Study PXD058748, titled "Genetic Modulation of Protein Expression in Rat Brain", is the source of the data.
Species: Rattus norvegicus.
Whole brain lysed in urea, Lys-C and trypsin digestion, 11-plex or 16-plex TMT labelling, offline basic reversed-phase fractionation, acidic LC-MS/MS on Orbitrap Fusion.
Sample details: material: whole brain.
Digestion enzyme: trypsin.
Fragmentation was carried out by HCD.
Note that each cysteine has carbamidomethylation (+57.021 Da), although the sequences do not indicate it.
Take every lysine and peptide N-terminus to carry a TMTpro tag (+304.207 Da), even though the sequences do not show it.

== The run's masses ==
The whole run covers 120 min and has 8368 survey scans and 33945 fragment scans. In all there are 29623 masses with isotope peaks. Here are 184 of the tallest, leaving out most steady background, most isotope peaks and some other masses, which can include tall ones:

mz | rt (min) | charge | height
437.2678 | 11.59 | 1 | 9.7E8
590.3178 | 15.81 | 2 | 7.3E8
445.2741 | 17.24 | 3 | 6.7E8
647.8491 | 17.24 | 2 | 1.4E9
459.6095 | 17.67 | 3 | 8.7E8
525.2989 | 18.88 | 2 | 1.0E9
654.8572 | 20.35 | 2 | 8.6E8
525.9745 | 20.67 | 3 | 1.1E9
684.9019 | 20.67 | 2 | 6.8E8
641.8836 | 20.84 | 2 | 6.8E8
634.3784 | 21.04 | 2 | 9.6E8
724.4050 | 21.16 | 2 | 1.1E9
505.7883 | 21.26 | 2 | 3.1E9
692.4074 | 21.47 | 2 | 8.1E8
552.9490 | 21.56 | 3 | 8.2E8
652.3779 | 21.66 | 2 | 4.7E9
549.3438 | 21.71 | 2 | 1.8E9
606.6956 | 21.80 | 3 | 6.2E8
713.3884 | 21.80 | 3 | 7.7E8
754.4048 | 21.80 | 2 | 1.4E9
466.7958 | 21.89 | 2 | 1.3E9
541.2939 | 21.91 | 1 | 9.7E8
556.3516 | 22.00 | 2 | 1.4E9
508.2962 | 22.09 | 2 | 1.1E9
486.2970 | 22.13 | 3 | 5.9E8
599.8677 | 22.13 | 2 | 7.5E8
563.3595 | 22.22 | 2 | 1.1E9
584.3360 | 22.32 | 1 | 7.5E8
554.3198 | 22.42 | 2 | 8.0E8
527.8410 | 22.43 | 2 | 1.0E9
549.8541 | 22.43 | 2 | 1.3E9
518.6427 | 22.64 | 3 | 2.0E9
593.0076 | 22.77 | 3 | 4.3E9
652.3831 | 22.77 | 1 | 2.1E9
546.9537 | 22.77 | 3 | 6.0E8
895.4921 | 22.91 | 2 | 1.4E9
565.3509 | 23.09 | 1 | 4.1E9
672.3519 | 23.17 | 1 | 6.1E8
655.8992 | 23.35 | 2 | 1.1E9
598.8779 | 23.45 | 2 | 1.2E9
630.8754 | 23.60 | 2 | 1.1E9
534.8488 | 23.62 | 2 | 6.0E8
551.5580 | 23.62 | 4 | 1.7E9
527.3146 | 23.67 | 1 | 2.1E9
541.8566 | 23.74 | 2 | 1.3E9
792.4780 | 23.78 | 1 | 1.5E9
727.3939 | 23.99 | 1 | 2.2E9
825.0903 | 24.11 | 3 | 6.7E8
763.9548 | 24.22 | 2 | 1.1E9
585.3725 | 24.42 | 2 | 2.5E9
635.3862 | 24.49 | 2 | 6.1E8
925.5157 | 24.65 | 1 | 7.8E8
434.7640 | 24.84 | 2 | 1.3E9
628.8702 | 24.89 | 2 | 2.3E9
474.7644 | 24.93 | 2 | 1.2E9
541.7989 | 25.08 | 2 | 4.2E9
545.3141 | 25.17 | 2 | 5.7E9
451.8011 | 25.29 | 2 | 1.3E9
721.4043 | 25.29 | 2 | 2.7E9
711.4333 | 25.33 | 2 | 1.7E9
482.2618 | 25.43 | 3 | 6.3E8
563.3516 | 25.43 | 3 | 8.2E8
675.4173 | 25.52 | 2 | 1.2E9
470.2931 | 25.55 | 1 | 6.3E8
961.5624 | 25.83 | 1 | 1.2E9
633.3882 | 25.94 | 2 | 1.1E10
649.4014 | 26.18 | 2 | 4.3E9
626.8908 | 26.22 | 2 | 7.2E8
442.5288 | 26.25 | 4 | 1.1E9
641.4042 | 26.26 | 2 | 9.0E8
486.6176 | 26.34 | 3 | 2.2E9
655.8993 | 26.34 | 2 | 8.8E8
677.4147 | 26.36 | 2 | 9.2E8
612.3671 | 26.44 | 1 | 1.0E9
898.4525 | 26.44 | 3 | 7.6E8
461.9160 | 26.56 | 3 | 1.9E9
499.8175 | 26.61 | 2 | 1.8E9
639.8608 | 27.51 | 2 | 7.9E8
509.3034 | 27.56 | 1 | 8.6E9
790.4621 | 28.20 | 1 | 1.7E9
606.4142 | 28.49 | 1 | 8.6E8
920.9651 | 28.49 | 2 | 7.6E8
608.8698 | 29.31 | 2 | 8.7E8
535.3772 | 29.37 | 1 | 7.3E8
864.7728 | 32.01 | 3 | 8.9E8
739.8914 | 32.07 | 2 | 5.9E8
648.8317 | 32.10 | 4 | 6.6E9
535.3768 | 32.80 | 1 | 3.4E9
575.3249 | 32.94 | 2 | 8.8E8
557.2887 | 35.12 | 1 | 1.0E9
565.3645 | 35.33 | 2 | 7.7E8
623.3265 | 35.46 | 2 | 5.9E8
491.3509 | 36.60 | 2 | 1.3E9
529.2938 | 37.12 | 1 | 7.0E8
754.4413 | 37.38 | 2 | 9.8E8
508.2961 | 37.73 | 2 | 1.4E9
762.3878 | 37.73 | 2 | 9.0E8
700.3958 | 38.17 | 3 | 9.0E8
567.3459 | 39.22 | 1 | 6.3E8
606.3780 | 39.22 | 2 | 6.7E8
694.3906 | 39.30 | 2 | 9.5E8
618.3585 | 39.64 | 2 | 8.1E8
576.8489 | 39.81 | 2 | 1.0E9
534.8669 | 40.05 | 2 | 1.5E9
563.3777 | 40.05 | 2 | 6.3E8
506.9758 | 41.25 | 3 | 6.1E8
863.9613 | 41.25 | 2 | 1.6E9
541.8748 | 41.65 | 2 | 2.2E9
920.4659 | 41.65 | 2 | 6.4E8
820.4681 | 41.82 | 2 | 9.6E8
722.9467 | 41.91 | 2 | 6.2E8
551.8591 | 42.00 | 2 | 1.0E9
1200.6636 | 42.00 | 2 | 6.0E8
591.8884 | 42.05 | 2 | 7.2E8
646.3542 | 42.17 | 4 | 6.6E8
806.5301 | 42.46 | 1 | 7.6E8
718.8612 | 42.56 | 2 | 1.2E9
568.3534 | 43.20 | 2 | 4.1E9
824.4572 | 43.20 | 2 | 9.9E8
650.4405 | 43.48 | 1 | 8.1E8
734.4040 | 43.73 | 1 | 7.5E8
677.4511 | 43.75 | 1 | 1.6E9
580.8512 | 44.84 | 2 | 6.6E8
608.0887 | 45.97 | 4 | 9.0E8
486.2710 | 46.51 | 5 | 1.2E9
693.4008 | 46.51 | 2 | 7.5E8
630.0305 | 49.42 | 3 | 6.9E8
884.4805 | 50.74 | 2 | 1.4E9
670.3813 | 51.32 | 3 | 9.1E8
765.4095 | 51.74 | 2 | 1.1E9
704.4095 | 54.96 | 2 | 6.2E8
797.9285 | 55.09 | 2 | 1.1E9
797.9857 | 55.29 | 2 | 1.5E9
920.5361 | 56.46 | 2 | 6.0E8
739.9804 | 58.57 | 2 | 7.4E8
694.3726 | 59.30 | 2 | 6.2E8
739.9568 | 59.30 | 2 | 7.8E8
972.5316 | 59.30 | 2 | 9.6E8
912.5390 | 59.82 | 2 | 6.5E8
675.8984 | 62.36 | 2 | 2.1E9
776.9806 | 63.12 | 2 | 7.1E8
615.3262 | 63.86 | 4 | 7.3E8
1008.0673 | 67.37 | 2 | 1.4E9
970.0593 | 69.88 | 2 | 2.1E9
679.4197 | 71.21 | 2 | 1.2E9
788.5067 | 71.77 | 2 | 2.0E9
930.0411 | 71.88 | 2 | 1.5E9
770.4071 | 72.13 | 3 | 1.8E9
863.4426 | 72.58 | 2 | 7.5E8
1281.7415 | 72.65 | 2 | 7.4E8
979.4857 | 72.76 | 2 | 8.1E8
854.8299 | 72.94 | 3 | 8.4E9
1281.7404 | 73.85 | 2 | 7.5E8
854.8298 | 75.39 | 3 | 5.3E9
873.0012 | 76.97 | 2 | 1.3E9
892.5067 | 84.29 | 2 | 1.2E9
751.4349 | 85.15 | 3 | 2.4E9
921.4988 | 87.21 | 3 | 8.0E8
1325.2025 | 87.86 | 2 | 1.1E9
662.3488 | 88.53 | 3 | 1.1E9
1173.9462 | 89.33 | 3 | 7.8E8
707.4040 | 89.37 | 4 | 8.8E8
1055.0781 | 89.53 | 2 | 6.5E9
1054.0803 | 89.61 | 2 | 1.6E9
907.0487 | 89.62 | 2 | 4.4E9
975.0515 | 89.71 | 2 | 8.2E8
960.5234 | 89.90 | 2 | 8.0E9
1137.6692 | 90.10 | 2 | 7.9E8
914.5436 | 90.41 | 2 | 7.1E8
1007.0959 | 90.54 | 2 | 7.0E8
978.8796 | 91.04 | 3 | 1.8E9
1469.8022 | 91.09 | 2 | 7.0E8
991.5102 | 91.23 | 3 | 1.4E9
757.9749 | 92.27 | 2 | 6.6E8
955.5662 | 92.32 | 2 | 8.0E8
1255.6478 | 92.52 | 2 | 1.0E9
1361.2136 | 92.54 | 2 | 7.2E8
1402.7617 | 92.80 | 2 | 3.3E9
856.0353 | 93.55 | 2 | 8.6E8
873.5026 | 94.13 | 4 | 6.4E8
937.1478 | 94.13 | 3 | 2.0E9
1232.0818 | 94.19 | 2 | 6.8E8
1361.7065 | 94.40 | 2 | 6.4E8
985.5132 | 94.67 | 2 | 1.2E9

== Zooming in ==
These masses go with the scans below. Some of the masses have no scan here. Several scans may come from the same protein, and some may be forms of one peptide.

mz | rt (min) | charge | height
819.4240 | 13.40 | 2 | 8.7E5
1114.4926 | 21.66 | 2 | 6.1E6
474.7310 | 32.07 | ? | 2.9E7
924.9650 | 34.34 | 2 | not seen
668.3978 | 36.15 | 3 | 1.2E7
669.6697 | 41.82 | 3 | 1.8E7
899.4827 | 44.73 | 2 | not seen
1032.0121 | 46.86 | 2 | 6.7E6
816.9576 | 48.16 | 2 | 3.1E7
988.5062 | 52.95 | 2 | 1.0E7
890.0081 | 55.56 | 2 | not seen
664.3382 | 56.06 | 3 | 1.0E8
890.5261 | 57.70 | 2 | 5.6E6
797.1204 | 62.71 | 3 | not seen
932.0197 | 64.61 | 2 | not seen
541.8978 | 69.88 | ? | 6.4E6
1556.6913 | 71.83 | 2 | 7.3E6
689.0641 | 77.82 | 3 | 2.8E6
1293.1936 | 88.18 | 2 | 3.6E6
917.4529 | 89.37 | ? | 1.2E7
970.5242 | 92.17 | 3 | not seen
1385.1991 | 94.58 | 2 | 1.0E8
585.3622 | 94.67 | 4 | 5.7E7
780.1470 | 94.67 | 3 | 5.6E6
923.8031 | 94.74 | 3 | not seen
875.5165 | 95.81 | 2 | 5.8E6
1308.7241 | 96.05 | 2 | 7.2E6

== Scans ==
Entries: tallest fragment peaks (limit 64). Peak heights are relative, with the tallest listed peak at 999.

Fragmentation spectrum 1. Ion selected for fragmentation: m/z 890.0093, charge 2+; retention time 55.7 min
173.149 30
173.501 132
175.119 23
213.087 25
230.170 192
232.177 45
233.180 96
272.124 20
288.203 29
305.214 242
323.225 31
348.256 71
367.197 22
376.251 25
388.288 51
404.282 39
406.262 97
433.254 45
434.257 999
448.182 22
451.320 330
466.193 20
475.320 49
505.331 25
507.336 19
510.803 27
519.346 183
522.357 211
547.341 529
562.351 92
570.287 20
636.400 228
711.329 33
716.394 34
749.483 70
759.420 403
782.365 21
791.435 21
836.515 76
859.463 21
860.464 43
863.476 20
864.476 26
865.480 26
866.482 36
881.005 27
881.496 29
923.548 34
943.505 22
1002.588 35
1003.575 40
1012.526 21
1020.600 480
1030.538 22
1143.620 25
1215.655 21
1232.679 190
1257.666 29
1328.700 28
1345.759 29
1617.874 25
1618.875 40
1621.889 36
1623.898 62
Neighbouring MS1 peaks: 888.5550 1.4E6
Peptide: EIPDPSSINAK [99%]
Source protein: Plasma membrane calcium-transporting ATPase 2 (Atp2b2, P11506)
Assigned peaks: y1+ at 451.320, y2+ at 522.357, y3+ at 636.400, y4+ at 749.483, y5+ at 836.515, y6+ at 923.548, y7+ at 1020.600, y7++ at 510.803, y9+ at 1232.679, y10+ at 1345.759, b1+ at 434.257, b2+ at 547.341, b4+ at 759.420, b6+ at 943.505, b7+ at 1030.538, b8+ at 1143.620, b9+ at 1257.666, b10+ at 1328.700, y2-NH3+ at 505.331, y7-H2O+ at 1002.588, y7-NH3+ at 1003.575, y9-NH3+ at 1215.655, b7-H2O+ at 1012.526, a1+ at 406.262, a2+ at 519.346, precursor-H2O++ at 881.005, precursor-NH3++ at 881.496, PD internal at 213.087, PSS internal at 272.124, PSSINA internal at 570.287, cleaved tag at 305.214

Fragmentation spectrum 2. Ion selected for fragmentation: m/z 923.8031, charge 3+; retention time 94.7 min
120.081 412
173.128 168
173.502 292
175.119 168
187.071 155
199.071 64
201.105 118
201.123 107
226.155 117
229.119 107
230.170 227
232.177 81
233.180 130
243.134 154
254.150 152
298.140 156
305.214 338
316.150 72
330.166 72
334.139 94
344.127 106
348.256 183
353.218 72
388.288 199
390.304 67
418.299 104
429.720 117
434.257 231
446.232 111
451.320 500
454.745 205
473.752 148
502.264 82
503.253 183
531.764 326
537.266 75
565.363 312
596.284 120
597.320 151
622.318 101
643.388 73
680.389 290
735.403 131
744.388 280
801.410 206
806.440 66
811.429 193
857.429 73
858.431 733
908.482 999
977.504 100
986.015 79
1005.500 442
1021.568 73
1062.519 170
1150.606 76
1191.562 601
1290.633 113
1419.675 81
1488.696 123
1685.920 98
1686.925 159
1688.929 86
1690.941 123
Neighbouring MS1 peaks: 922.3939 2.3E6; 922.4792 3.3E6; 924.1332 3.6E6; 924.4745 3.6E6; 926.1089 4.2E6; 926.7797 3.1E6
Peptide: EYFGGFGEVESIELPMDNK [99%]
Source protein: Heterogeneous nuclear ribonucleoprotein D0 (Hnrnpd, Q9JJ54)
Assigned peaks: y1+ at 451.320, y2+ at 565.363, y3+ at 680.389, y4+ at 811.429, y5+ at 908.482, y5++ at 454.745, y6+ at 1021.568, y7+ at 1150.606, b1+ at 434.257, b2+ at 597.320, b3+ at 744.388, b4+ at 801.410, b5+ at 858.431, b6+ at 1005.500, b7+ at 1062.519, b8+ at 1191.562, b9+ at 1290.633, b10+ at 1419.675, y5-NH3++ at 446.232, b11-H2O+ at 1488.696, a6+ at 977.504, SI-CO internal at 173.128, GE internal at 187.071, SI internal at 201.123, EV internal at 229.119, IE internal at 243.134, VES-H2O internal at 298.140, VES internal at 316.150, ESI internal at 330.166, FGE internal at 334.139, PMD internal at 344.127, immonium F at 120.081, cleaved tag at 305.214

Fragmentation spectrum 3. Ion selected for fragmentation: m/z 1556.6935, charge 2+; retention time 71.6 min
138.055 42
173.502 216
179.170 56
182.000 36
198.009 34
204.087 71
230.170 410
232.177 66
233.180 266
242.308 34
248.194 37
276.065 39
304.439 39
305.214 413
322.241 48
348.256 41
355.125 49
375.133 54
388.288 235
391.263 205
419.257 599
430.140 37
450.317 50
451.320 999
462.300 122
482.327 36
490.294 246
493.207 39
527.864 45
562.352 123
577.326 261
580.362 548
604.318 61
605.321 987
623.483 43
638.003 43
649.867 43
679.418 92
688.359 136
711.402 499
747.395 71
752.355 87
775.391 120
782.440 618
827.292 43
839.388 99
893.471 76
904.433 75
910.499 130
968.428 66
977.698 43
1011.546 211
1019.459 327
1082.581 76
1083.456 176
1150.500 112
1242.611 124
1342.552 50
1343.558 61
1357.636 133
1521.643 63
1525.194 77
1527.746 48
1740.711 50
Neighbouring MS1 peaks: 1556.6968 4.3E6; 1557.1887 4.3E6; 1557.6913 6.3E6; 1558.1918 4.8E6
Peptide: NADM(+15.99)SEDMQQDAVDCATQAMEK [99%]
Source protein: Dynein light chain 2, cytoplasmic (Dynll2, Q78P75)
Assigned peaks: y1+ at 451.320, y2+ at 580.362, y3+ at 711.402, y4+ at 782.440, y5+ at 910.499, y6+ at 1011.546, y7+ at 1082.581, y8+ at 1242.611, y9+ at 1357.636, y11+ at 1527.746, b1+ at 419.257, b2+ at 490.294, b3+ at 605.321, b4+ at 752.355, b5+ at 839.388, b6+ at 968.428, b7+ at 1083.456, b9+ at 1342.552, y2-H2O+ at 562.352, y5-NH3+ at 893.471, b4-CH4SO+ at 688.359, b5-CH4SO+ at 775.391, b6-CH4SO+ at 904.433, b7-CH4SO+ at 1019.459, b8-CH4SO+ at 1150.500, b11-CH4SO+ at 1521.643, a1+ at 391.263, a2+ at 462.300, a3+ at 577.326, DC internal at 276.065, DMQ internal at 375.133, cleaved tag at 305.214, b9+ iso1 at 1343.558

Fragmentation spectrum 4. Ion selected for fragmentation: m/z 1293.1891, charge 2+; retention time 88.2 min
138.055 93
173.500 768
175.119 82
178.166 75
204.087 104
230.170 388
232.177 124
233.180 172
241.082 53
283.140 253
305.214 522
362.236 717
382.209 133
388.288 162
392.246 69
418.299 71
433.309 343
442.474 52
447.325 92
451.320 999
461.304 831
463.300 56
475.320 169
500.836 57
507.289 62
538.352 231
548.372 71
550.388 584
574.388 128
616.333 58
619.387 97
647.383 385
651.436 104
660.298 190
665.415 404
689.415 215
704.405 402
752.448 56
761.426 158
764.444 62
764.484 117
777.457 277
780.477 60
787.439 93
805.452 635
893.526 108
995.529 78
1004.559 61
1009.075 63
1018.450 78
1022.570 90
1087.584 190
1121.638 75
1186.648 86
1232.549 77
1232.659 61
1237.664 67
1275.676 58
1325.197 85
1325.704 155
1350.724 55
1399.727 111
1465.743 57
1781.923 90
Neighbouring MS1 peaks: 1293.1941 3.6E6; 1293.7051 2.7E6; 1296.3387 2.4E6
Peptide: GVWGTPGQVYDVEEVDVK [99%]
Source protein: Programmed cell death protein 4 (Pdcd4, Q9JID1)
Assigned peaks: y1+ at 451.320, y2+ at 550.388, y3+ at 665.415, y4+ at 764.484, y5+ at 893.526, y6+ at 1022.570, y7+ at 1121.638, y9+ at 1399.727, b1+ at 362.236, b2+ at 461.304, b3+ at 647.383, b4+ at 704.405, b5+ at 805.452, b8+ at 1087.584, b9+ at 1186.648, y6-H2O+ at 1004.559, b5-H2O+ at 787.439, a2+ at 433.309, a3+ at 619.387, a5+ at 777.457, PGQ internal at 283.140, PGQV internal at 382.209, PGQVYD internal at 660.298, cleaved tag at 305.214

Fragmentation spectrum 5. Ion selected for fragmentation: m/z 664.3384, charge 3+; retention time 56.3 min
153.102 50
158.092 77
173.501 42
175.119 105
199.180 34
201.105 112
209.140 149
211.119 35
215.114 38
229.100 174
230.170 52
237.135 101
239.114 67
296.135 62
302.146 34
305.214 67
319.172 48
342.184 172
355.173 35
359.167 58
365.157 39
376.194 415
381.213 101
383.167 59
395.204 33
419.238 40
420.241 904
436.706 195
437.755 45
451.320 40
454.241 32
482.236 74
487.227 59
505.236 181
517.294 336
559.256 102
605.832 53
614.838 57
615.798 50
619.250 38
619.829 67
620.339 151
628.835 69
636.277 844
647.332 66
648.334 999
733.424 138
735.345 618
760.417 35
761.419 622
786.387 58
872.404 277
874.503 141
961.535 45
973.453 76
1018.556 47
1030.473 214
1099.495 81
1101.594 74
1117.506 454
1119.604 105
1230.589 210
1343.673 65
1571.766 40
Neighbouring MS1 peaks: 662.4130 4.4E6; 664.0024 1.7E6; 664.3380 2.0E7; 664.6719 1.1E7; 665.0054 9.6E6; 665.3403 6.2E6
Peptide: DPMLLSGTHVMEGSGR [99%]
Source protein: Plasma membrane calcium-transporting ATPase 2 (Atp2b2, P11506) (or a close relative)
Assigned peaks: y1+ at 175.119, y3+ at 319.172, y4+ at 376.194, y5+ at 505.236, y6+ at 636.277, y7+ at 735.345, y8+ at 872.404, y8++ at 436.706, y9+ at 973.453, y9++ at 487.227, y10+ at 1030.473, y11+ at 1117.506, y11++ at 559.256, y12+ at 1230.589, y12++ at 615.798, y13+ at 1343.673, y15+ at 1571.766, y15++ at 786.387, b1+ at 420.241, b2+ at 517.294, b3+ at 648.334, b4+ at 761.419, b5+ at 874.503, b6+ at 961.535, b7+ at 1018.556, b8+ at 1119.604, b9++ at 628.835, y1-NH3+ at 158.092, y2-NH3+ at 215.114, y3-NH3+ at 302.146, y4-NH3+ at 359.167, y6-NH3+ at 619.250, y11-H2O+ at 1099.495, b8-H2O+ at 1101.594, b9-H2O++ at 619.829, a3+ at 620.339, a4+ at 733.424, PM-CO internal at 201.105, HV-CO internal at 209.140, TH-CO internal at 211.119, PM internal at 229.100, HV internal at 237.135, TH internal at 239.114, GTH internal at 296.135, PML internal at 342.184, SGTH internal at 383.167, GTHV internal at 395.204, cleaved tag at 305.214

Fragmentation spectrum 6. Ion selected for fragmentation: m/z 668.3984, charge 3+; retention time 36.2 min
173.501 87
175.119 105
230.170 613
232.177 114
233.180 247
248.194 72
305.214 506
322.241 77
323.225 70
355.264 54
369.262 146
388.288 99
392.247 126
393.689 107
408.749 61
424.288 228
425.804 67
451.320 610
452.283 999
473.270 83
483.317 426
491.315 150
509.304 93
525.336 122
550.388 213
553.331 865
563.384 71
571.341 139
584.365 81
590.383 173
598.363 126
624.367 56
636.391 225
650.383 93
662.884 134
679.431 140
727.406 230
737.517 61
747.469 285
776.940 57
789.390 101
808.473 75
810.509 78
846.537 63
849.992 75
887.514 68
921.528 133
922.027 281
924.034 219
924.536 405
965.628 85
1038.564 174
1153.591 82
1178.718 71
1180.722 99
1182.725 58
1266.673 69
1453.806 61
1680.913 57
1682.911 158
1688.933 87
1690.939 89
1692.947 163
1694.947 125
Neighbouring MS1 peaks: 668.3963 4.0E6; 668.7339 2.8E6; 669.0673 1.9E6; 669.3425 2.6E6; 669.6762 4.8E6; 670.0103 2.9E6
Peptide: KIDTEEEVK [99%]
Source protein: Rab GTPase-binding effector protein 1 (Rabep1, O35550)
Assigned peaks: y1+ at 451.320, y2+ at 550.388, y3+ at 679.431, y4+ at 808.473, y6+ at 1038.564, y7+ at 1153.591, y8+ at 1266.673, b1+ at 737.517, b1++ at 369.262, b2++ at 425.804, b3+ at 965.628, b3++ at 483.317, b5++ at 598.363, b6++ at 662.884, b7+ at 1453.806, b7++ at 727.406, b8++ at 776.940, cleaved tag at 305.214

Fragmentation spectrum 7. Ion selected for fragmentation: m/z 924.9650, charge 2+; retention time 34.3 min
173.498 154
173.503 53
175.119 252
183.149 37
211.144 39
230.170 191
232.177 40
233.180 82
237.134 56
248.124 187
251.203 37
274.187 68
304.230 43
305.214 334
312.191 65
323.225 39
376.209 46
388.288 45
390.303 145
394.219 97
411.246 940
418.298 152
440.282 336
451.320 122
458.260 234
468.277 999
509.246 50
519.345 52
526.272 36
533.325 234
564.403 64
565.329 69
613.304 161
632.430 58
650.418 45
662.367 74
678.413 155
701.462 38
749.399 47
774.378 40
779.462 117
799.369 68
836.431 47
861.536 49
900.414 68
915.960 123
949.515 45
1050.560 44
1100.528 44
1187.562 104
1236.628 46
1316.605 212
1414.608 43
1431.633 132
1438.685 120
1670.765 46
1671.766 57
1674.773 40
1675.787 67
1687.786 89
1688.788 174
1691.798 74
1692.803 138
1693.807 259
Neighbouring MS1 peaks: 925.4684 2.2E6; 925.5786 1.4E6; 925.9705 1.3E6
Peptide: IDESSLTGESDHVR [99%]
Source protein: Plasma membrane calcium-transporting ATPase 3 (Atp2b3, Q64568)
Assigned peaks: y1+ at 175.119, y2+ at 274.187, y3+ at 411.246, y4+ at 526.272, y5+ at 613.304, y7+ at 799.369, y8+ at 900.414, y10+ at 1100.528, y11+ at 1187.562, y12+ at 1316.605, y13+ at 1431.633, b1+ at 418.298, b2+ at 533.325, b3+ at 662.367, b4+ at 749.399, b5+ at 836.431, b6+ at 949.515, b7+ at 1050.560, b9+ at 1236.628, b11+ at 1438.685, y3-NH3+ at 394.219, y4-NH3+ at 509.246, y13-NH3+ at 1414.608, a1+ at 390.303, precursor-H2O++ at 915.960, HV internal at 237.134, cleaved tag at 305.214

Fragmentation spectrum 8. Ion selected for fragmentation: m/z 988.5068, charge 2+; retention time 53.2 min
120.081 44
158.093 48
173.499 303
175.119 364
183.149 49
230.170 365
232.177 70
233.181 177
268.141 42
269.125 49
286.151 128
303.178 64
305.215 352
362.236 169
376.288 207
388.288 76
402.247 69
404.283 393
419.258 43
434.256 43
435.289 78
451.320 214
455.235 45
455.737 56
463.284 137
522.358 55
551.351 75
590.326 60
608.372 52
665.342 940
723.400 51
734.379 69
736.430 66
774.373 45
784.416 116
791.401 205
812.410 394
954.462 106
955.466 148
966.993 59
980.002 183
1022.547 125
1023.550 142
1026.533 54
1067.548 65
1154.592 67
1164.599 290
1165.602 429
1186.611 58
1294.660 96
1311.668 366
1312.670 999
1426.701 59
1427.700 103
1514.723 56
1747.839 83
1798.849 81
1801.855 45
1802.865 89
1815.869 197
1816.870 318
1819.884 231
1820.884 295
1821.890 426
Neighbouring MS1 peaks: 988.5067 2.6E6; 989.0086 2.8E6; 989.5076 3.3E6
Peptide: GTSDFPLYGGSSTVQR [99%]
Source protein: Alsin (Als2, P0C5Y8)
Assigned peaks: y1+ at 175.119, y2+ at 303.178, y3+ at 402.247, y5+ at 590.326, y7+ at 734.379, y8+ at 791.401, y9+ at 954.462, y10+ at 1067.548, y11+ at 1164.599, y12+ at 1311.668, y13+ at 1426.701, b1+ at 362.236, b2+ at 463.284, b4+ at 665.342, b5+ at 812.410, b7+ at 1022.547, y1-NH3+ at 158.093, y2-NH3+ at 286.151, y8-NH3+ at 774.373, a2+ at 435.289, a5+ at 784.416, immonium F at 120.081, cleaved tag at 305.215, b7+ iso1 at 1023.550

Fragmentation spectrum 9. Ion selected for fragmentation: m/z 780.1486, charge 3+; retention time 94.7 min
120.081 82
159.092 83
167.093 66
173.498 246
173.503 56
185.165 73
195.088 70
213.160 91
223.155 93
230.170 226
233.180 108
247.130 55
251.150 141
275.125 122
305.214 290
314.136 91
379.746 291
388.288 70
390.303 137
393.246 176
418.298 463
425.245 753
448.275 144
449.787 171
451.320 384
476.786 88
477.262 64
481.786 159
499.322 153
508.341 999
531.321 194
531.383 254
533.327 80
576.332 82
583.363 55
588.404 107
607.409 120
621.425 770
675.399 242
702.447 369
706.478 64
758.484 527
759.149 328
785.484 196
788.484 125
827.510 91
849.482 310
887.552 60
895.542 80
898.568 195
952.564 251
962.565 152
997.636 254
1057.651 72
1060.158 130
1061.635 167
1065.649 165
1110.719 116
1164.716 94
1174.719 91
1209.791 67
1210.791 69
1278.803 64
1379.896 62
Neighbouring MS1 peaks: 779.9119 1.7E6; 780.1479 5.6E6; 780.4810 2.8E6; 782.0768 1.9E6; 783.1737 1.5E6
Peptide: LLGNM(+15.99)IVIVLGHHLGK [99%]
Source protein: Hemoglobin subunit beta-2 (P11517) (or a close relative)
Assigned peaks: y1+ at 451.320, y2+ at 508.341, y3+ at 621.425, y4+ at 758.484, y4++ at 379.746, y5+ at 895.542, y5++ at 448.275, y6+ at 952.564, y6++ at 476.786, y7+ at 1065.649, y7++ at 533.327, y8+ at 1164.716, b1+ at 418.298, b2+ at 531.383, b3+ at 588.404, b4+ at 702.447, b5+ at 849.482, b6+ at 962.565, b7+ at 1061.635, b8+ at 1174.719, b5-CH4SO+ at 785.484, b6-CH4SO+ at 898.568, b7-CH4SO+ at 997.636, b8-CH4SO+ at 1110.719, b9-CH4SO+ at 1209.791, b11-CH4SO+ at 1379.896, a1+ at 390.303, GH-CO internal at 167.093, IV-CO internal at 185.165, GH internal at 195.088, IV internal at 213.160, HL-CO internal at 223.155, HH-CO internal at 247.130, HL internal at 251.150, HH internal at 275.125, cleaved tag at 305.214, b9-CH4SO+ iso1 at 1210.791

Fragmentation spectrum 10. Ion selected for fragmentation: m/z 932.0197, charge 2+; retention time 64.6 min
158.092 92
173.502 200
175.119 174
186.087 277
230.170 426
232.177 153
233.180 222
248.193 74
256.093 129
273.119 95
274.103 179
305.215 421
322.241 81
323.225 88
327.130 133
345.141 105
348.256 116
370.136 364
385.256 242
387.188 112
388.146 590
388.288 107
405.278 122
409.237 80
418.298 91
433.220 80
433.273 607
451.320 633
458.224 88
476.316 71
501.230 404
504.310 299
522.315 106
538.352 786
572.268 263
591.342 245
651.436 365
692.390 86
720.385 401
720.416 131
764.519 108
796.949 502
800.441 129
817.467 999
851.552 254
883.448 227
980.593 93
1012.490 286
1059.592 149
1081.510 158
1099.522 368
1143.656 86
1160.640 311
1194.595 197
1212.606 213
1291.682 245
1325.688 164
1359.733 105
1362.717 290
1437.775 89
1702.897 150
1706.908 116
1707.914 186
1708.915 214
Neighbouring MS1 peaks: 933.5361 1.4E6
Peptide: QASEYESLISK [99%]
Source protein: Coiled coil domain containing 88A (Ccdc88a, A0ABK0LW68)
Assigned peaks: y1+ at 451.320, y2+ at 538.352, y3+ at 651.436, y4+ at 764.519, y5+ at 851.552, y6+ at 980.593, y7+ at 1143.656, y9+ at 1359.733, b1+ at 433.273, b2+ at 504.310, b3+ at 591.342, b4+ at 720.385, b5+ at 883.448, b6+ at 1012.490, b7+ at 1099.522, b8+ at 1212.606, b9+ at 1325.688, b7-H2O+ at 1081.510, b8-H2O+ at 1194.595, a1+ at 405.278, a2+ at 476.316, a4+ at 692.390, cleaved tag at 305.215

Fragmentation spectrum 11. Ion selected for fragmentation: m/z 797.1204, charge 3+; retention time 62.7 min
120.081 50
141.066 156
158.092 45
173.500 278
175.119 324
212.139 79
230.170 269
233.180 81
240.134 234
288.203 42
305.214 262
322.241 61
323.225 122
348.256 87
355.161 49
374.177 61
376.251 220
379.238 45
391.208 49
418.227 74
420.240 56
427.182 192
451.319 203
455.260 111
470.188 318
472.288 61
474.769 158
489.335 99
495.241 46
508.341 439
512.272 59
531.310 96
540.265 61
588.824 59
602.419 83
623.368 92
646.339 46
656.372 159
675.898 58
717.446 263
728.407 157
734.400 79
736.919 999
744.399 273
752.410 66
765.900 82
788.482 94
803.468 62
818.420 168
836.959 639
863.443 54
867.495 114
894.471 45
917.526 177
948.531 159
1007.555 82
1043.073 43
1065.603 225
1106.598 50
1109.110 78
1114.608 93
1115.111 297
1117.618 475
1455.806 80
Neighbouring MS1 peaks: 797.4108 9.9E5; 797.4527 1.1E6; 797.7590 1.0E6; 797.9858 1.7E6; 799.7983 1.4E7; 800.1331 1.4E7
Peptide: AILDAEPGPRPALQPSPSIR [99%]
Source protein: Potential RabGAP (Tbc1d10a, Q566D9)
Assigned peaks: y1+ at 175.119, y2+ at 288.203, y4+ at 472.288, y6+ at 656.372, y10+ at 1065.603, y14++ at 736.919, y16++ at 836.959, y17++ at 894.471, y19++ at 1007.555, b1+ at 376.251, b2+ at 489.335, b3+ at 602.419, b4+ at 717.446, b5+ at 788.482, b6+ at 917.526, b13++ at 803.468, b14++ at 867.495, y1-NH3+ at 158.092, y4-NH3+ at 455.260, y14-NH3+ at 1455.806, y14-NH3++ at 728.407, b18-NH3++ at 1043.073, a1+ at 348.256, AEPG internal at 355.161, cleaved tag at 305.214

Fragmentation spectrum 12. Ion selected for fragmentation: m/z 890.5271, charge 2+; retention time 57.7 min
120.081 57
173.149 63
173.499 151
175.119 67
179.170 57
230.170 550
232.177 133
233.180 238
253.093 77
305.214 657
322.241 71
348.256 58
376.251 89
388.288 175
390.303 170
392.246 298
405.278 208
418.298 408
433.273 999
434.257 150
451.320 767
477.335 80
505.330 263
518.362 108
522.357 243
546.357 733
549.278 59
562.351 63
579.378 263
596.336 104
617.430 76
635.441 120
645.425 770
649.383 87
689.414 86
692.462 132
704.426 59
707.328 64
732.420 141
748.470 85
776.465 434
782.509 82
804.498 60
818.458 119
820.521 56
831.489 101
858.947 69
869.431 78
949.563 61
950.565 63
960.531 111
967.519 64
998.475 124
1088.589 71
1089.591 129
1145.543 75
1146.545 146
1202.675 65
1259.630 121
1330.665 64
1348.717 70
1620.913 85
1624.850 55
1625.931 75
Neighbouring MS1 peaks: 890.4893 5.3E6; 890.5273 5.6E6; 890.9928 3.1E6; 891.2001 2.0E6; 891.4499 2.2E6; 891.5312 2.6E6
Peptide: LQGEVEQLQK [99%]
Source protein: Golgin subfamily A member 2 (Golga2, Q62839)
Assigned peaks: y1+ at 451.320, y2+ at 579.378, y3+ at 692.462, y4+ at 820.521, y5+ at 949.563, b1+ at 418.298, b2+ at 546.357, b4+ at 732.420, b5+ at 831.489, b6+ at 960.531, b7+ at 1088.589, y2-NH3+ at 562.351, a1+ at 390.303, a2+ at 518.362, a4+ at 704.426, cleaved tag at 305.214, y5+ iso1 at 950.565
Likely also present: QYGSEEFLAK (2+), giving y2+ at 522.357, b2+ at 596.336, y3+ at 635.441, y4+ at 782.509, b5+ at 869.431, b6+ at 998.475, b7+ at 1145.543

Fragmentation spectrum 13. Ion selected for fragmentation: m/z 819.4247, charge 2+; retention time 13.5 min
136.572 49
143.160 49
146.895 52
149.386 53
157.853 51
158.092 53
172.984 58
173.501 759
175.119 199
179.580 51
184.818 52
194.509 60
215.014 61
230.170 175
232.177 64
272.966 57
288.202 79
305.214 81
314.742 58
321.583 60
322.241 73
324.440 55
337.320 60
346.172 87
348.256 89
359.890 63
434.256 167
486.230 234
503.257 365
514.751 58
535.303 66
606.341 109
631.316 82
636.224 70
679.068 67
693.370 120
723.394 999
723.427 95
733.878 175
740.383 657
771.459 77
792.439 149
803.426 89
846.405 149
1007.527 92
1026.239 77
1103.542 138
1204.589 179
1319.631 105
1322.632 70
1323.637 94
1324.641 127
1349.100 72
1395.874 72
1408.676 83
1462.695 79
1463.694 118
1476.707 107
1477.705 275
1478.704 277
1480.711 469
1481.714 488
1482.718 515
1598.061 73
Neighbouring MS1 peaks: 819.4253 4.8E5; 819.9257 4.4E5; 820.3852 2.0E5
Peptide: ETASVSQQPGSSR [99%]
Source protein: Capping protein inhibiting regulator of actin dynamics (Cracd, A0ABK0LCY4)
Assigned peaks: y1+ at 175.119, y5+ at 503.257, y6+ at 631.316, y8+ at 846.405, y11+ at 1103.542, y12+ at 1204.589, b1+ at 434.256, b2+ at 535.303, b3+ at 606.341, b4+ at 693.370, b5+ at 792.439, b7+ at 1007.527, y1-NH3+ at 158.092, y5-NH3+ at 486.230, cleaved tag at 305.214

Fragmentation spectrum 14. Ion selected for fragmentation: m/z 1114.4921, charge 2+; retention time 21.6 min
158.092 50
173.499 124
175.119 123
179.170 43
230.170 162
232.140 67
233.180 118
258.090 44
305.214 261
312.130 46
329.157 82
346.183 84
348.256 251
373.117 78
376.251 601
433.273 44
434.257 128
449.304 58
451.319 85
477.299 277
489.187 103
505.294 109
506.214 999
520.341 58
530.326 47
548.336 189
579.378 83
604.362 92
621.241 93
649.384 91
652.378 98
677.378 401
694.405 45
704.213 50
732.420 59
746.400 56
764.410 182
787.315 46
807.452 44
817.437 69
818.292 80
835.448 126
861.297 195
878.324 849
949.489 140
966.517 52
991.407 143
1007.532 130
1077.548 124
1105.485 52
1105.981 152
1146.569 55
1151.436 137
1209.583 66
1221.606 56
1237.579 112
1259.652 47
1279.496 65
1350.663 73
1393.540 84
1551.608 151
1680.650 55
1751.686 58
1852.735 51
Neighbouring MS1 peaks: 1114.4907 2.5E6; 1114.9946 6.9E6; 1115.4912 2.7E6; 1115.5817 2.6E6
Peptide: ATAESANQCLPCDCNGR [99%]
Source protein: Laminin subunit gamma-1 (Lamc1, F1MAA7)
Assigned peaks: y1+ at 175.119, y2+ at 232.140, y3+ at 346.183, y4+ at 506.214, y5+ at 621.241, y7+ at 878.324, y8+ at 991.407, y9+ at 1151.436, y10+ at 1279.496, y11+ at 1393.540, y13+ at 1551.608, y14+ at 1680.650, y15+ at 1751.686, y16+ at 1852.735, b1+ at 376.251, b2+ at 477.299, b3+ at 548.336, b4+ at 677.378, b5+ at 764.410, b6+ at 835.448, b7+ at 949.489, b8+ at 1077.548, b9+ at 1237.579, b10+ at 1350.663, y1-NH3+ at 158.092, y3-NH3+ at 329.157, y4-NH3+ at 489.187, y7-NH3+ at 861.297, b3-H2O+ at 530.326, b5-H2O+ at 746.400, b6-H2O+ at 817.437, a1+ at 348.256, a2+ at 449.304, a3+ at 520.341, a4+ at 649.384, a6+ at 807.452, a9+ at 1209.583, precursor-H2O++ at 1105.485, precursor-NH3++ at 1105.981, PC internal at 258.090, PCD internal at 373.117, PCDCNG internal at 704.213, cleaved tag at 305.214

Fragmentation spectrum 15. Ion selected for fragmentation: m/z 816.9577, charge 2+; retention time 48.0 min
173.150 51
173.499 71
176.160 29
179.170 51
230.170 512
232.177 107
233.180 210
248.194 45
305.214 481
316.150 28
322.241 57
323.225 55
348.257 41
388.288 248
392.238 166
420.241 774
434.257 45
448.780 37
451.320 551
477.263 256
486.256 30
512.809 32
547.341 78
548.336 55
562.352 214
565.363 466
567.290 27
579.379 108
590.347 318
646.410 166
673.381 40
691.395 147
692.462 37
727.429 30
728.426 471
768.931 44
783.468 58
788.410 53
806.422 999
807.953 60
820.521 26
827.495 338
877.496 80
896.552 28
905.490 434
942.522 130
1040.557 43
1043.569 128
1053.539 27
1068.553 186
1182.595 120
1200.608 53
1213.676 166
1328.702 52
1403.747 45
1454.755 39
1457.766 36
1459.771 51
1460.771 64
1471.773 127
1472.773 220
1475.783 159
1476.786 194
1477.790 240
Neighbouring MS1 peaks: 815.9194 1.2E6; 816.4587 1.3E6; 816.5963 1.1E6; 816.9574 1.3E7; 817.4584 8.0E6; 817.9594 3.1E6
Peptide: DGLTDVYNK [99%]
Source protein: Acetyl-CoA acetyltransferase, mitochondrial (Acat1, P17764)
Assigned peaks: y1+ at 451.320, y2+ at 565.363, y3+ at 728.426, y4+ at 827.495, y5+ at 942.522, y6+ at 1043.569, y8+ at 1213.676, b1+ at 420.241, b2+ at 477.263, b3+ at 590.347, b4+ at 691.395, b5+ at 806.422, b6+ at 905.490, b7+ at 1068.553, b8+ at 1182.595, y2-NH3+ at 548.336, b4-H2O+ at 673.381, b5-H2O+ at 788.410, a3+ at 562.352, a6+ at 877.496, a7+ at 1040.557, precursor-H2O++ at 807.953, TDV internal at 316.150, cleaved tag at 305.214

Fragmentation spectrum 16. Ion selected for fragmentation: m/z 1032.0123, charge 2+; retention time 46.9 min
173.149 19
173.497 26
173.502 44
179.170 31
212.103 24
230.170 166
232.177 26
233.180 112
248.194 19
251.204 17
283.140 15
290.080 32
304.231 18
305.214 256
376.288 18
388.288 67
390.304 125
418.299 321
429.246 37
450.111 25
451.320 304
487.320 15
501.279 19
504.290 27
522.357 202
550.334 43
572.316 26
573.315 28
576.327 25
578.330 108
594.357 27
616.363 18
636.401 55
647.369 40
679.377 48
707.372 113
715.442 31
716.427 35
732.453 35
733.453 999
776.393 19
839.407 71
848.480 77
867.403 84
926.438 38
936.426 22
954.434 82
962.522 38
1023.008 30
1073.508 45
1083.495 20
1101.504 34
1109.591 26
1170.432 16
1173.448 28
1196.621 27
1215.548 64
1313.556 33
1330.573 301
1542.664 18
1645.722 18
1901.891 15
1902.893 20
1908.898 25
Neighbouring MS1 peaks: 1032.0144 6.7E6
Peptide: LCECSFNDPNAK [99%]
Source protein: Zinc finger RNA-binding protein (Zfr, Q562A2)
Assigned peaks: y1+ at 451.320, y2+ at 522.357, y3+ at 636.401, y4+ at 733.453, y5+ at 848.480, y6+ at 962.522, y7+ at 1109.591, y8+ at 1196.621, y11+ at 1645.722, b1+ at 418.299, b2+ at 578.330, b3+ at 707.372, b4+ at 867.403, b5+ at 954.434, b6+ at 1101.504, b7+ at 1215.548, b8+ at 1330.573, y4-H2O+ at 715.442, y4-NH3+ at 716.427, b5-H2O+ at 936.426, b6-H2O+ at 1083.495, b8-NH3+ at 1313.556, a1+ at 390.304, a2+ at 550.334, a3+ at 679.377, a4+ at 839.407, a5+ at 926.438, a6+ at 1073.508, precursor-H2O++ at 1023.008, PN internal at 212.103, PNA internal at 283.140, CE internal at 290.080, CEC internal at 450.111, cleaved tag at 305.214

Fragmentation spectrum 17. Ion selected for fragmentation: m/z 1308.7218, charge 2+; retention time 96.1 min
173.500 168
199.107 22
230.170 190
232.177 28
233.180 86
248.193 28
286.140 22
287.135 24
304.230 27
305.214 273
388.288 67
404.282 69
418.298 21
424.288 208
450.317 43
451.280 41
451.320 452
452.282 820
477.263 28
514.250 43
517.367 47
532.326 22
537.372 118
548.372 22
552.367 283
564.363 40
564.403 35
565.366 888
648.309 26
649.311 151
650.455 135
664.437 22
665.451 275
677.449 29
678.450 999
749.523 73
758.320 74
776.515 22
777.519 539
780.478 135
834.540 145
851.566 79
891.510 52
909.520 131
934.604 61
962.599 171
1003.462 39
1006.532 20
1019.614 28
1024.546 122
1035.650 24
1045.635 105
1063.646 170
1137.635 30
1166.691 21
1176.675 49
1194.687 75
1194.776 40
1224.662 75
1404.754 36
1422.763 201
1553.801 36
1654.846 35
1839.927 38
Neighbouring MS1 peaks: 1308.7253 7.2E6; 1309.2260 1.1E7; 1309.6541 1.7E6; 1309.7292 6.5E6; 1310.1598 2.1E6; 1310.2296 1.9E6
Peptide: FLLVGQTMPTSLDEDLTK [99%]
Source protein: ubiquitinyl hydrolase 1 (Usp24, A0A8I6A2B7)
Assigned peaks: y1+ at 451.320, y2+ at 552.367, y3+ at 665.451, y4+ at 780.478, y5+ at 909.520, y6+ at 1024.546, y7+ at 1137.635, y8+ at 1224.662, y10+ at 1422.763, y11+ at 1553.801, y12+ at 1654.846, y14+ at 1839.927, b1+ at 452.282, b2+ at 565.366, b3+ at 678.450, b4+ at 777.519, b5+ at 834.540, b6+ at 962.599, b7+ at 1063.646, b8+ at 1194.687, y5-H2O+ at 891.510, y6-H2O+ at 1006.532, y10-H2O+ at 1404.754, b7-H2O+ at 1045.635, b8-H2O+ at 1176.675, a1+ at 424.288, a2+ at 537.372, a3+ at 650.455, a4+ at 749.523, a6+ at 934.604, a7+ at 1035.650, a8+ at 1166.691, PT internal at 199.107, PTS internal at 286.140, GQT internal at 287.135, PTSLD internal at 514.250, cleaved tag at 305.214

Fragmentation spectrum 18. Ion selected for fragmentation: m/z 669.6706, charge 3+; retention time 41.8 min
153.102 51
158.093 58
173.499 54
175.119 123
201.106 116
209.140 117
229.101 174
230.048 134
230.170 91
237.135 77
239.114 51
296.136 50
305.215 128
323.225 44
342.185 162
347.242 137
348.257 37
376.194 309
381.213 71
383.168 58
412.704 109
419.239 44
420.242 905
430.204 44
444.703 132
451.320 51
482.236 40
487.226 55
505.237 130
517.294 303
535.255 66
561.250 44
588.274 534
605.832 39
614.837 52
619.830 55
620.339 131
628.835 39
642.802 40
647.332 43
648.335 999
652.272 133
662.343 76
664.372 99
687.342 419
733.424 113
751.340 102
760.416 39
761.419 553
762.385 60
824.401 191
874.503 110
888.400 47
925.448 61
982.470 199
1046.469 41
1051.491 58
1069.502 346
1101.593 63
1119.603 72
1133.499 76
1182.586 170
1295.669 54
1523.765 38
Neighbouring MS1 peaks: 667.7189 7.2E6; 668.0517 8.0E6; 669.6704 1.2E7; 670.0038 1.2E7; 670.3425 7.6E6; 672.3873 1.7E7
Relative to scan 5, the neutral mass is about 16.00 Da heavier. Recurring here: scan 5's b3+, b4+, b5+, b8+, b9++, y1+, y4+ and y5+. Moved by the same mass, divided by the ion's charge: scan 5's y6+ to 652.272, y7+ to 751.340, y8+ to 888.400, y8++ to 444.703, y10+ to 1046.469.
Peptide: DPMLLSGTHVM(+15.99)EGSGR [99%]
Source protein: Plasma membrane calcium-transporting ATPase 2 (Atp2b2, P11506) (or a close relative)
Assigned peaks: y1+ at 175.119, y4+ at 376.194, y5+ at 505.237, y6+ at 652.272, y7+ at 751.340, y8+ at 888.400, y8++ at 444.703, y10+ at 1046.469, y11+ at 1133.499, b1+ at 420.242, b2+ at 517.294, b3+ at 648.335, b4+ at 761.419, b5+ at 874.503, b8+ at 1119.603, b9++ at 628.835, y1-NH3+ at 158.093, y5-H2O+ at 487.226, y6-CH4SO+ at 588.274, y7-CH4SO+ at 687.342, y8-CH4SO+ at 824.401, y8-CH4SO++ at 412.704, y9-CH4SO+ at 925.448, y10-CH4SO+ at 982.470, y11-CH4SO+ at 1069.502, y12-CH4SO+ at 1182.586, y13-CH4SO+ at 1295.669, y15-CH4SO+ at 1523.765, b8-H2O+ at 1101.593, b9-H2O++ at 619.830, a3+ at 620.339, a4+ at 733.424, PM-CO internal at 201.106, HV-CO internal at 209.140, PM internal at 229.101, HV internal at 237.135, TH internal at 239.114, GTH internal at 296.136, PML internal at 342.185, SGTH internal at 383.168, cleaved tag at 305.215

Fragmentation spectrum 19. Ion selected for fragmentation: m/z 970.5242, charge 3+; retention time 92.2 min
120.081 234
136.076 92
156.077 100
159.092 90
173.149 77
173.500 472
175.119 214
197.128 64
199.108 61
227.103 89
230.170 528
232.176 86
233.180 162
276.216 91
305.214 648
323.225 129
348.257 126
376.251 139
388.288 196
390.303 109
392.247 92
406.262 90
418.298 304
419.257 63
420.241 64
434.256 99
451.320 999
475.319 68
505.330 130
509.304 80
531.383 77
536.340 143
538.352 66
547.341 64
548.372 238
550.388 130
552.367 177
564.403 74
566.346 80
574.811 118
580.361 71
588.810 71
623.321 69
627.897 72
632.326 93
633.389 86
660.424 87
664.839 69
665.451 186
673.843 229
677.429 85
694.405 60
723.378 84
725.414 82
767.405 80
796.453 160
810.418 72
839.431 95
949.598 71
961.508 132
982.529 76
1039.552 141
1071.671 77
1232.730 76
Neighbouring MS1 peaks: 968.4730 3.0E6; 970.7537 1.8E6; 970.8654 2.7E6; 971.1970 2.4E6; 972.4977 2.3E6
Peptide: ASYVAWGHSTVVDPWGQVLTK [90%]
Source protein: Omega-amidase NIT2 (Nit2, Q497B0)
Assigned peaks: y1+ at 451.320, y2+ at 552.367, y3+ at 665.451, y6+ at 949.598, y8+ at 1232.730, b1+ at 376.251, b4+ at 725.414, b5+ at 796.453, b6+ at 982.529, b7+ at 1039.552, b8++ at 588.810, b9++ at 632.326, b13++ at 839.431, b9-H2O++ at 623.321, b10-H2O++ at 673.843, b11-H2O++ at 723.378, a1+ at 348.257, immonium Y at 136.076, immonium W at 159.092, cleaved tag at 305.214

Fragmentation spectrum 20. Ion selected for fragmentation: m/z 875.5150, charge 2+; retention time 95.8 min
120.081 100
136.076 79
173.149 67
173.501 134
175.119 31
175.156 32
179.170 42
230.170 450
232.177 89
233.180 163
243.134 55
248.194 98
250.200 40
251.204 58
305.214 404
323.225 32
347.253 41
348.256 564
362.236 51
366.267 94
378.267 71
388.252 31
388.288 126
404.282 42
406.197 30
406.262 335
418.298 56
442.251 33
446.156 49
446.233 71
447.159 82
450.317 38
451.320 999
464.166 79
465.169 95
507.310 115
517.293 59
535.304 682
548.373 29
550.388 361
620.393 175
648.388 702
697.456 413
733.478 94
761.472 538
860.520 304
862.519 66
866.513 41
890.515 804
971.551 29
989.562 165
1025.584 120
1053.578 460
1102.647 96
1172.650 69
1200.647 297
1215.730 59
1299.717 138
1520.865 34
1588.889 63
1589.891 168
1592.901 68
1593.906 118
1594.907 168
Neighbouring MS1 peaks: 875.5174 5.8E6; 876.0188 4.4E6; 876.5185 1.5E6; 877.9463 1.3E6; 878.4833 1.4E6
Peptide: TELLEYFVK [99%]
Source protein: E3 ubiquitin/ISG15 ligase TRIM25 (Trim25, Q6P7B3)
Assigned peaks: y1+ at 451.320, y2+ at 550.388, y3+ at 697.456, y4+ at 860.520, y5+ at 989.562, y6+ at 1102.647, y7+ at 1215.730, b1+ at 406.262, b2+ at 535.304, b3+ at 648.388, b4+ at 761.472, b5+ at 890.515, b6+ at 1053.578, b7+ at 1200.647, b8+ at 1299.717, y5-H2O+ at 971.551, b2-H2O+ at 517.293, a1+ at 378.267, a2+ at 507.310, a3+ at 620.393, a4+ at 733.478, a5+ at 862.519, a6+ at 1025.584, a7+ at 1172.650, precursor-H2O++ at 866.513, EL internal at 243.134, LEY internal at 406.197, immonium F at 120.081, immonium Y at 136.076, cleaved tag at 305.214

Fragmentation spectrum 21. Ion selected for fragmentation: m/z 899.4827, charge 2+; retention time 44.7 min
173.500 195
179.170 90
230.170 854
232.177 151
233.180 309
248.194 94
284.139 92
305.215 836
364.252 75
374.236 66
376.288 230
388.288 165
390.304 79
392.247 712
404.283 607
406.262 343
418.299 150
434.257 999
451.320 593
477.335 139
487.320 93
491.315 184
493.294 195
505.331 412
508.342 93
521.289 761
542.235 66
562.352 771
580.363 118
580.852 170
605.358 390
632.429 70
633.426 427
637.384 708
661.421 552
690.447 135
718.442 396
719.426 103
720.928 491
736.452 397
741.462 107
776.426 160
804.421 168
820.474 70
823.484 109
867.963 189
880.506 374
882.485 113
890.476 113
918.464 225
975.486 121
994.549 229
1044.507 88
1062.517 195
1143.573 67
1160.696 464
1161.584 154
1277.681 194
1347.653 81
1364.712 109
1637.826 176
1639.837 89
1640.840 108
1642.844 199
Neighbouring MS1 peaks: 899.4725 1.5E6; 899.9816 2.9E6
Peptide: ESPWNGSVGEK [99%]
Source protein: HECT and RLD domain containing E3 ubiquitin protein ligase family member 1 (Herc1, A0A0G2JTT6)
Assigned peaks: y1+ at 451.320, y2+ at 580.363, y3+ at 637.384, y4+ at 736.452, y5+ at 823.484, y6+ at 880.506, y7+ at 994.549, y9+ at 1277.681, y10+ at 1364.712, b1+ at 434.257, b2+ at 521.289, b4+ at 804.421, b5+ at 918.464, b6+ at 975.486, b7+ at 1062.517, b8+ at 1161.584, b10+ at 1347.653, y2-H2O+ at 562.352, y4-H2O+ at 718.442, y4-NH3+ at 719.426, b7-H2O+ at 1044.507, b8-H2O+ at 1143.573, a1+ at 406.262, a2+ at 493.294, a4+ at 776.426, precursor-H2O++ at 890.476, PW internal at 284.139, PWNGS internal at 542.235, cleaved tag at 305.215

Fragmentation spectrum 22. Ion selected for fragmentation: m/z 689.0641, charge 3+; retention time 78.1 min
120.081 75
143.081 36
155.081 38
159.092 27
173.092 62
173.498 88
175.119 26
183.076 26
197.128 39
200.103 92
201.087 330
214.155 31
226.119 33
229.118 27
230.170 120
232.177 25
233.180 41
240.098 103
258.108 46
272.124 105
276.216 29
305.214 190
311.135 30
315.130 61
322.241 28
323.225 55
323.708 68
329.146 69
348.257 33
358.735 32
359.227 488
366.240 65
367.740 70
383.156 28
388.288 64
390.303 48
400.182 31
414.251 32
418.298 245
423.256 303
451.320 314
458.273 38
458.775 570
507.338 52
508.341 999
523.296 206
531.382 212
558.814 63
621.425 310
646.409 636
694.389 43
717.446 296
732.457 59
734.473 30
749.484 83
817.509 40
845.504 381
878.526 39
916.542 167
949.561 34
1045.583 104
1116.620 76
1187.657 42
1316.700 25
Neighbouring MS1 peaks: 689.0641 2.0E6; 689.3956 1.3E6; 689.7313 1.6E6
Peptide: no reliable match

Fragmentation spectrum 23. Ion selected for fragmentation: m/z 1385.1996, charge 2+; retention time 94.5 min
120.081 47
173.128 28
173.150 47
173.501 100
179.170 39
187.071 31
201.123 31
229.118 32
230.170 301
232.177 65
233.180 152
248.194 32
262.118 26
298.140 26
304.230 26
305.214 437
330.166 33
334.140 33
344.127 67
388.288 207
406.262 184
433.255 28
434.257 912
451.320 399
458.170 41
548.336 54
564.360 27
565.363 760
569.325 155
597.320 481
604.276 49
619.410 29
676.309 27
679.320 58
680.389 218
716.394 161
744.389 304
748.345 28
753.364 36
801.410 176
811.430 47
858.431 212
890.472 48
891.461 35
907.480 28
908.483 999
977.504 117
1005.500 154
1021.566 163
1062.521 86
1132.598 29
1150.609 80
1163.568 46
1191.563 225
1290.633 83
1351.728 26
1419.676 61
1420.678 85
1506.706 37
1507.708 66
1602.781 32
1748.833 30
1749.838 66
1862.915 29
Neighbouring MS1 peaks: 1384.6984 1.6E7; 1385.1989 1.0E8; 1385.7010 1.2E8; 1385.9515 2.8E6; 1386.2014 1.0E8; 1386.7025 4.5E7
The same neutral mass as scan 2, at another charge and at about the same time. Recurring here: scan 2's b10+, y1+, y2+, y3+, y4+, y5+, y6+ and y7+.
Peptide: EYFGGFGEVESIELPMDNK [99%]
Source protein: Heterogeneous nuclear ribonucleoprotein D0 (Hnrnpd, Q9JJ54)
Assigned peaks: y1+ at 451.320, y2+ at 565.363, y3+ at 680.389, y4+ at 811.430, y5+ at 908.483, y6+ at 1021.566, y7+ at 1150.609, b1+ at 434.257, b2+ at 597.320, b3+ at 744.389, b4+ at 801.410, b5+ at 858.431, b6+ at 1005.500, b7+ at 1062.521, b8+ at 1191.563, b9+ at 1290.633, b10+ at 1419.676, b11+ at 1506.706, b13+ at 1748.833, y2-NH3+ at 548.336, y5-H2O+ at 890.472, y5-NH3+ at 891.461, y7-H2O+ at 1132.598, a1+ at 406.262, a2+ at 569.325, a3+ at 716.394, a6+ at 977.504, a8+ at 1163.568, SI-CO internal at 173.128, GE internal at 187.071, SI internal at 201.123, EV internal at 229.118, FGG internal at 262.118, ESI internal at 330.166, FGE internal at 334.140, PMD internal at 344.127, PMDN internal at 458.170, immonium F at 120.081, cleaved tag at 305.214, b10+ iso1 at 1420.678, b11+ iso1 at 1507.708

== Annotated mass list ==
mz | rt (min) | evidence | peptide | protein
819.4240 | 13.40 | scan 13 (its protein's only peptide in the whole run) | ETASVSQQPGSSR | Cracd (rests on one peptide)
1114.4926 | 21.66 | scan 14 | ATAESANQCLPCDCNGR | Lamc1
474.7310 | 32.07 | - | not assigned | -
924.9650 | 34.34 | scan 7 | IDESSLTGESDHVR | Atp2b3
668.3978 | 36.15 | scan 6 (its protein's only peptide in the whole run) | KIDTEEEVK | Rabep1 (rests on one peptide)
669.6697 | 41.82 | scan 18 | DPMLLSGTHVM(+15.99)EGSGR | Atp2b2 (or a close relative)
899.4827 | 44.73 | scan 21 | ESPWNGSVGEK | Herc1
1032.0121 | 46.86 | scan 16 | LCECSFNDPNAK | Zfr
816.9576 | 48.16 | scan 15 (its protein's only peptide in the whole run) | DGLTDVYNK | Acat1 (rests on one peptide)
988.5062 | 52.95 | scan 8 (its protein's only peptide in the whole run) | GTSDFPLYGGSSTVQR | Als2 (rests on one peptide)
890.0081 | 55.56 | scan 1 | EIPDPSSINAK | Atp2b2
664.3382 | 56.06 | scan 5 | DPMLLSGTHVMEGSGR | Atp2b2 (or a close relative)
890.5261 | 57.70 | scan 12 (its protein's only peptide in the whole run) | LQGEVEQLQK | Golga2 (rests on one peptide)
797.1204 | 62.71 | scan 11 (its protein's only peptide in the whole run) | AILDAEPGPRPALQPSPSIR | Tbc1d10a (rests on one peptide)
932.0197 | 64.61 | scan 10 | QASEYESLISK | Ccdc88a
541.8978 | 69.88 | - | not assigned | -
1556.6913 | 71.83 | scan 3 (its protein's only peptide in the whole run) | NADM(+15.99)SEDMQQDAVDCATQAMEK | Dynll2 (rests on one peptide)
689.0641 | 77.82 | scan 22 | not assigned | -
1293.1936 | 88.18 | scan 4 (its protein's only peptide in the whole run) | GVWGTPGQVYDVEEVDVK | Pdcd4 (rests on one peptide)
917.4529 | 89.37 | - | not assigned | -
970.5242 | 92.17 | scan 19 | ASYVAWGHSTVVDPWGQVLTK | Nit2
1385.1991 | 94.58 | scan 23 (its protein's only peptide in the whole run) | EYFGGFGEVESIELPMDNK | Hnrnpd (rests on one peptide)
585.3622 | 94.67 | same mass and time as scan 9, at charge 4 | LLGNM(+15.99)IVIVLGHHLGK | Hemoglobin subunit beta-2 (P11517) (or a close relative)
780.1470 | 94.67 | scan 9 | LLGNM(+15.99)IVIVLGHHLGK | Hemoglobin subunit beta-2 (P11517) (or a close relative)
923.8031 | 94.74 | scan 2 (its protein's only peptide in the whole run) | EYFGGFGEVESIELPMDNK | Hnrnpd (rests on one peptide)
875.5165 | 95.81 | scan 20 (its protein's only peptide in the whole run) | TELLEYFVK | Trim25 (rests on one peptide)
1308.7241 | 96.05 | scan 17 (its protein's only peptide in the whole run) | FLLVGQTMPTSLDEDLTK | Usp24 (rests on one peptide)

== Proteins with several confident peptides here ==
- Scans 1, 5 and 18: 2 peptides of Plasma membrane calcium-transporting ATPase 2 (Atp2b2, P11506). These scans cover residues 255-270 and 523-533 of its 1243 residues. 1 of the peptides could also come from a close relative.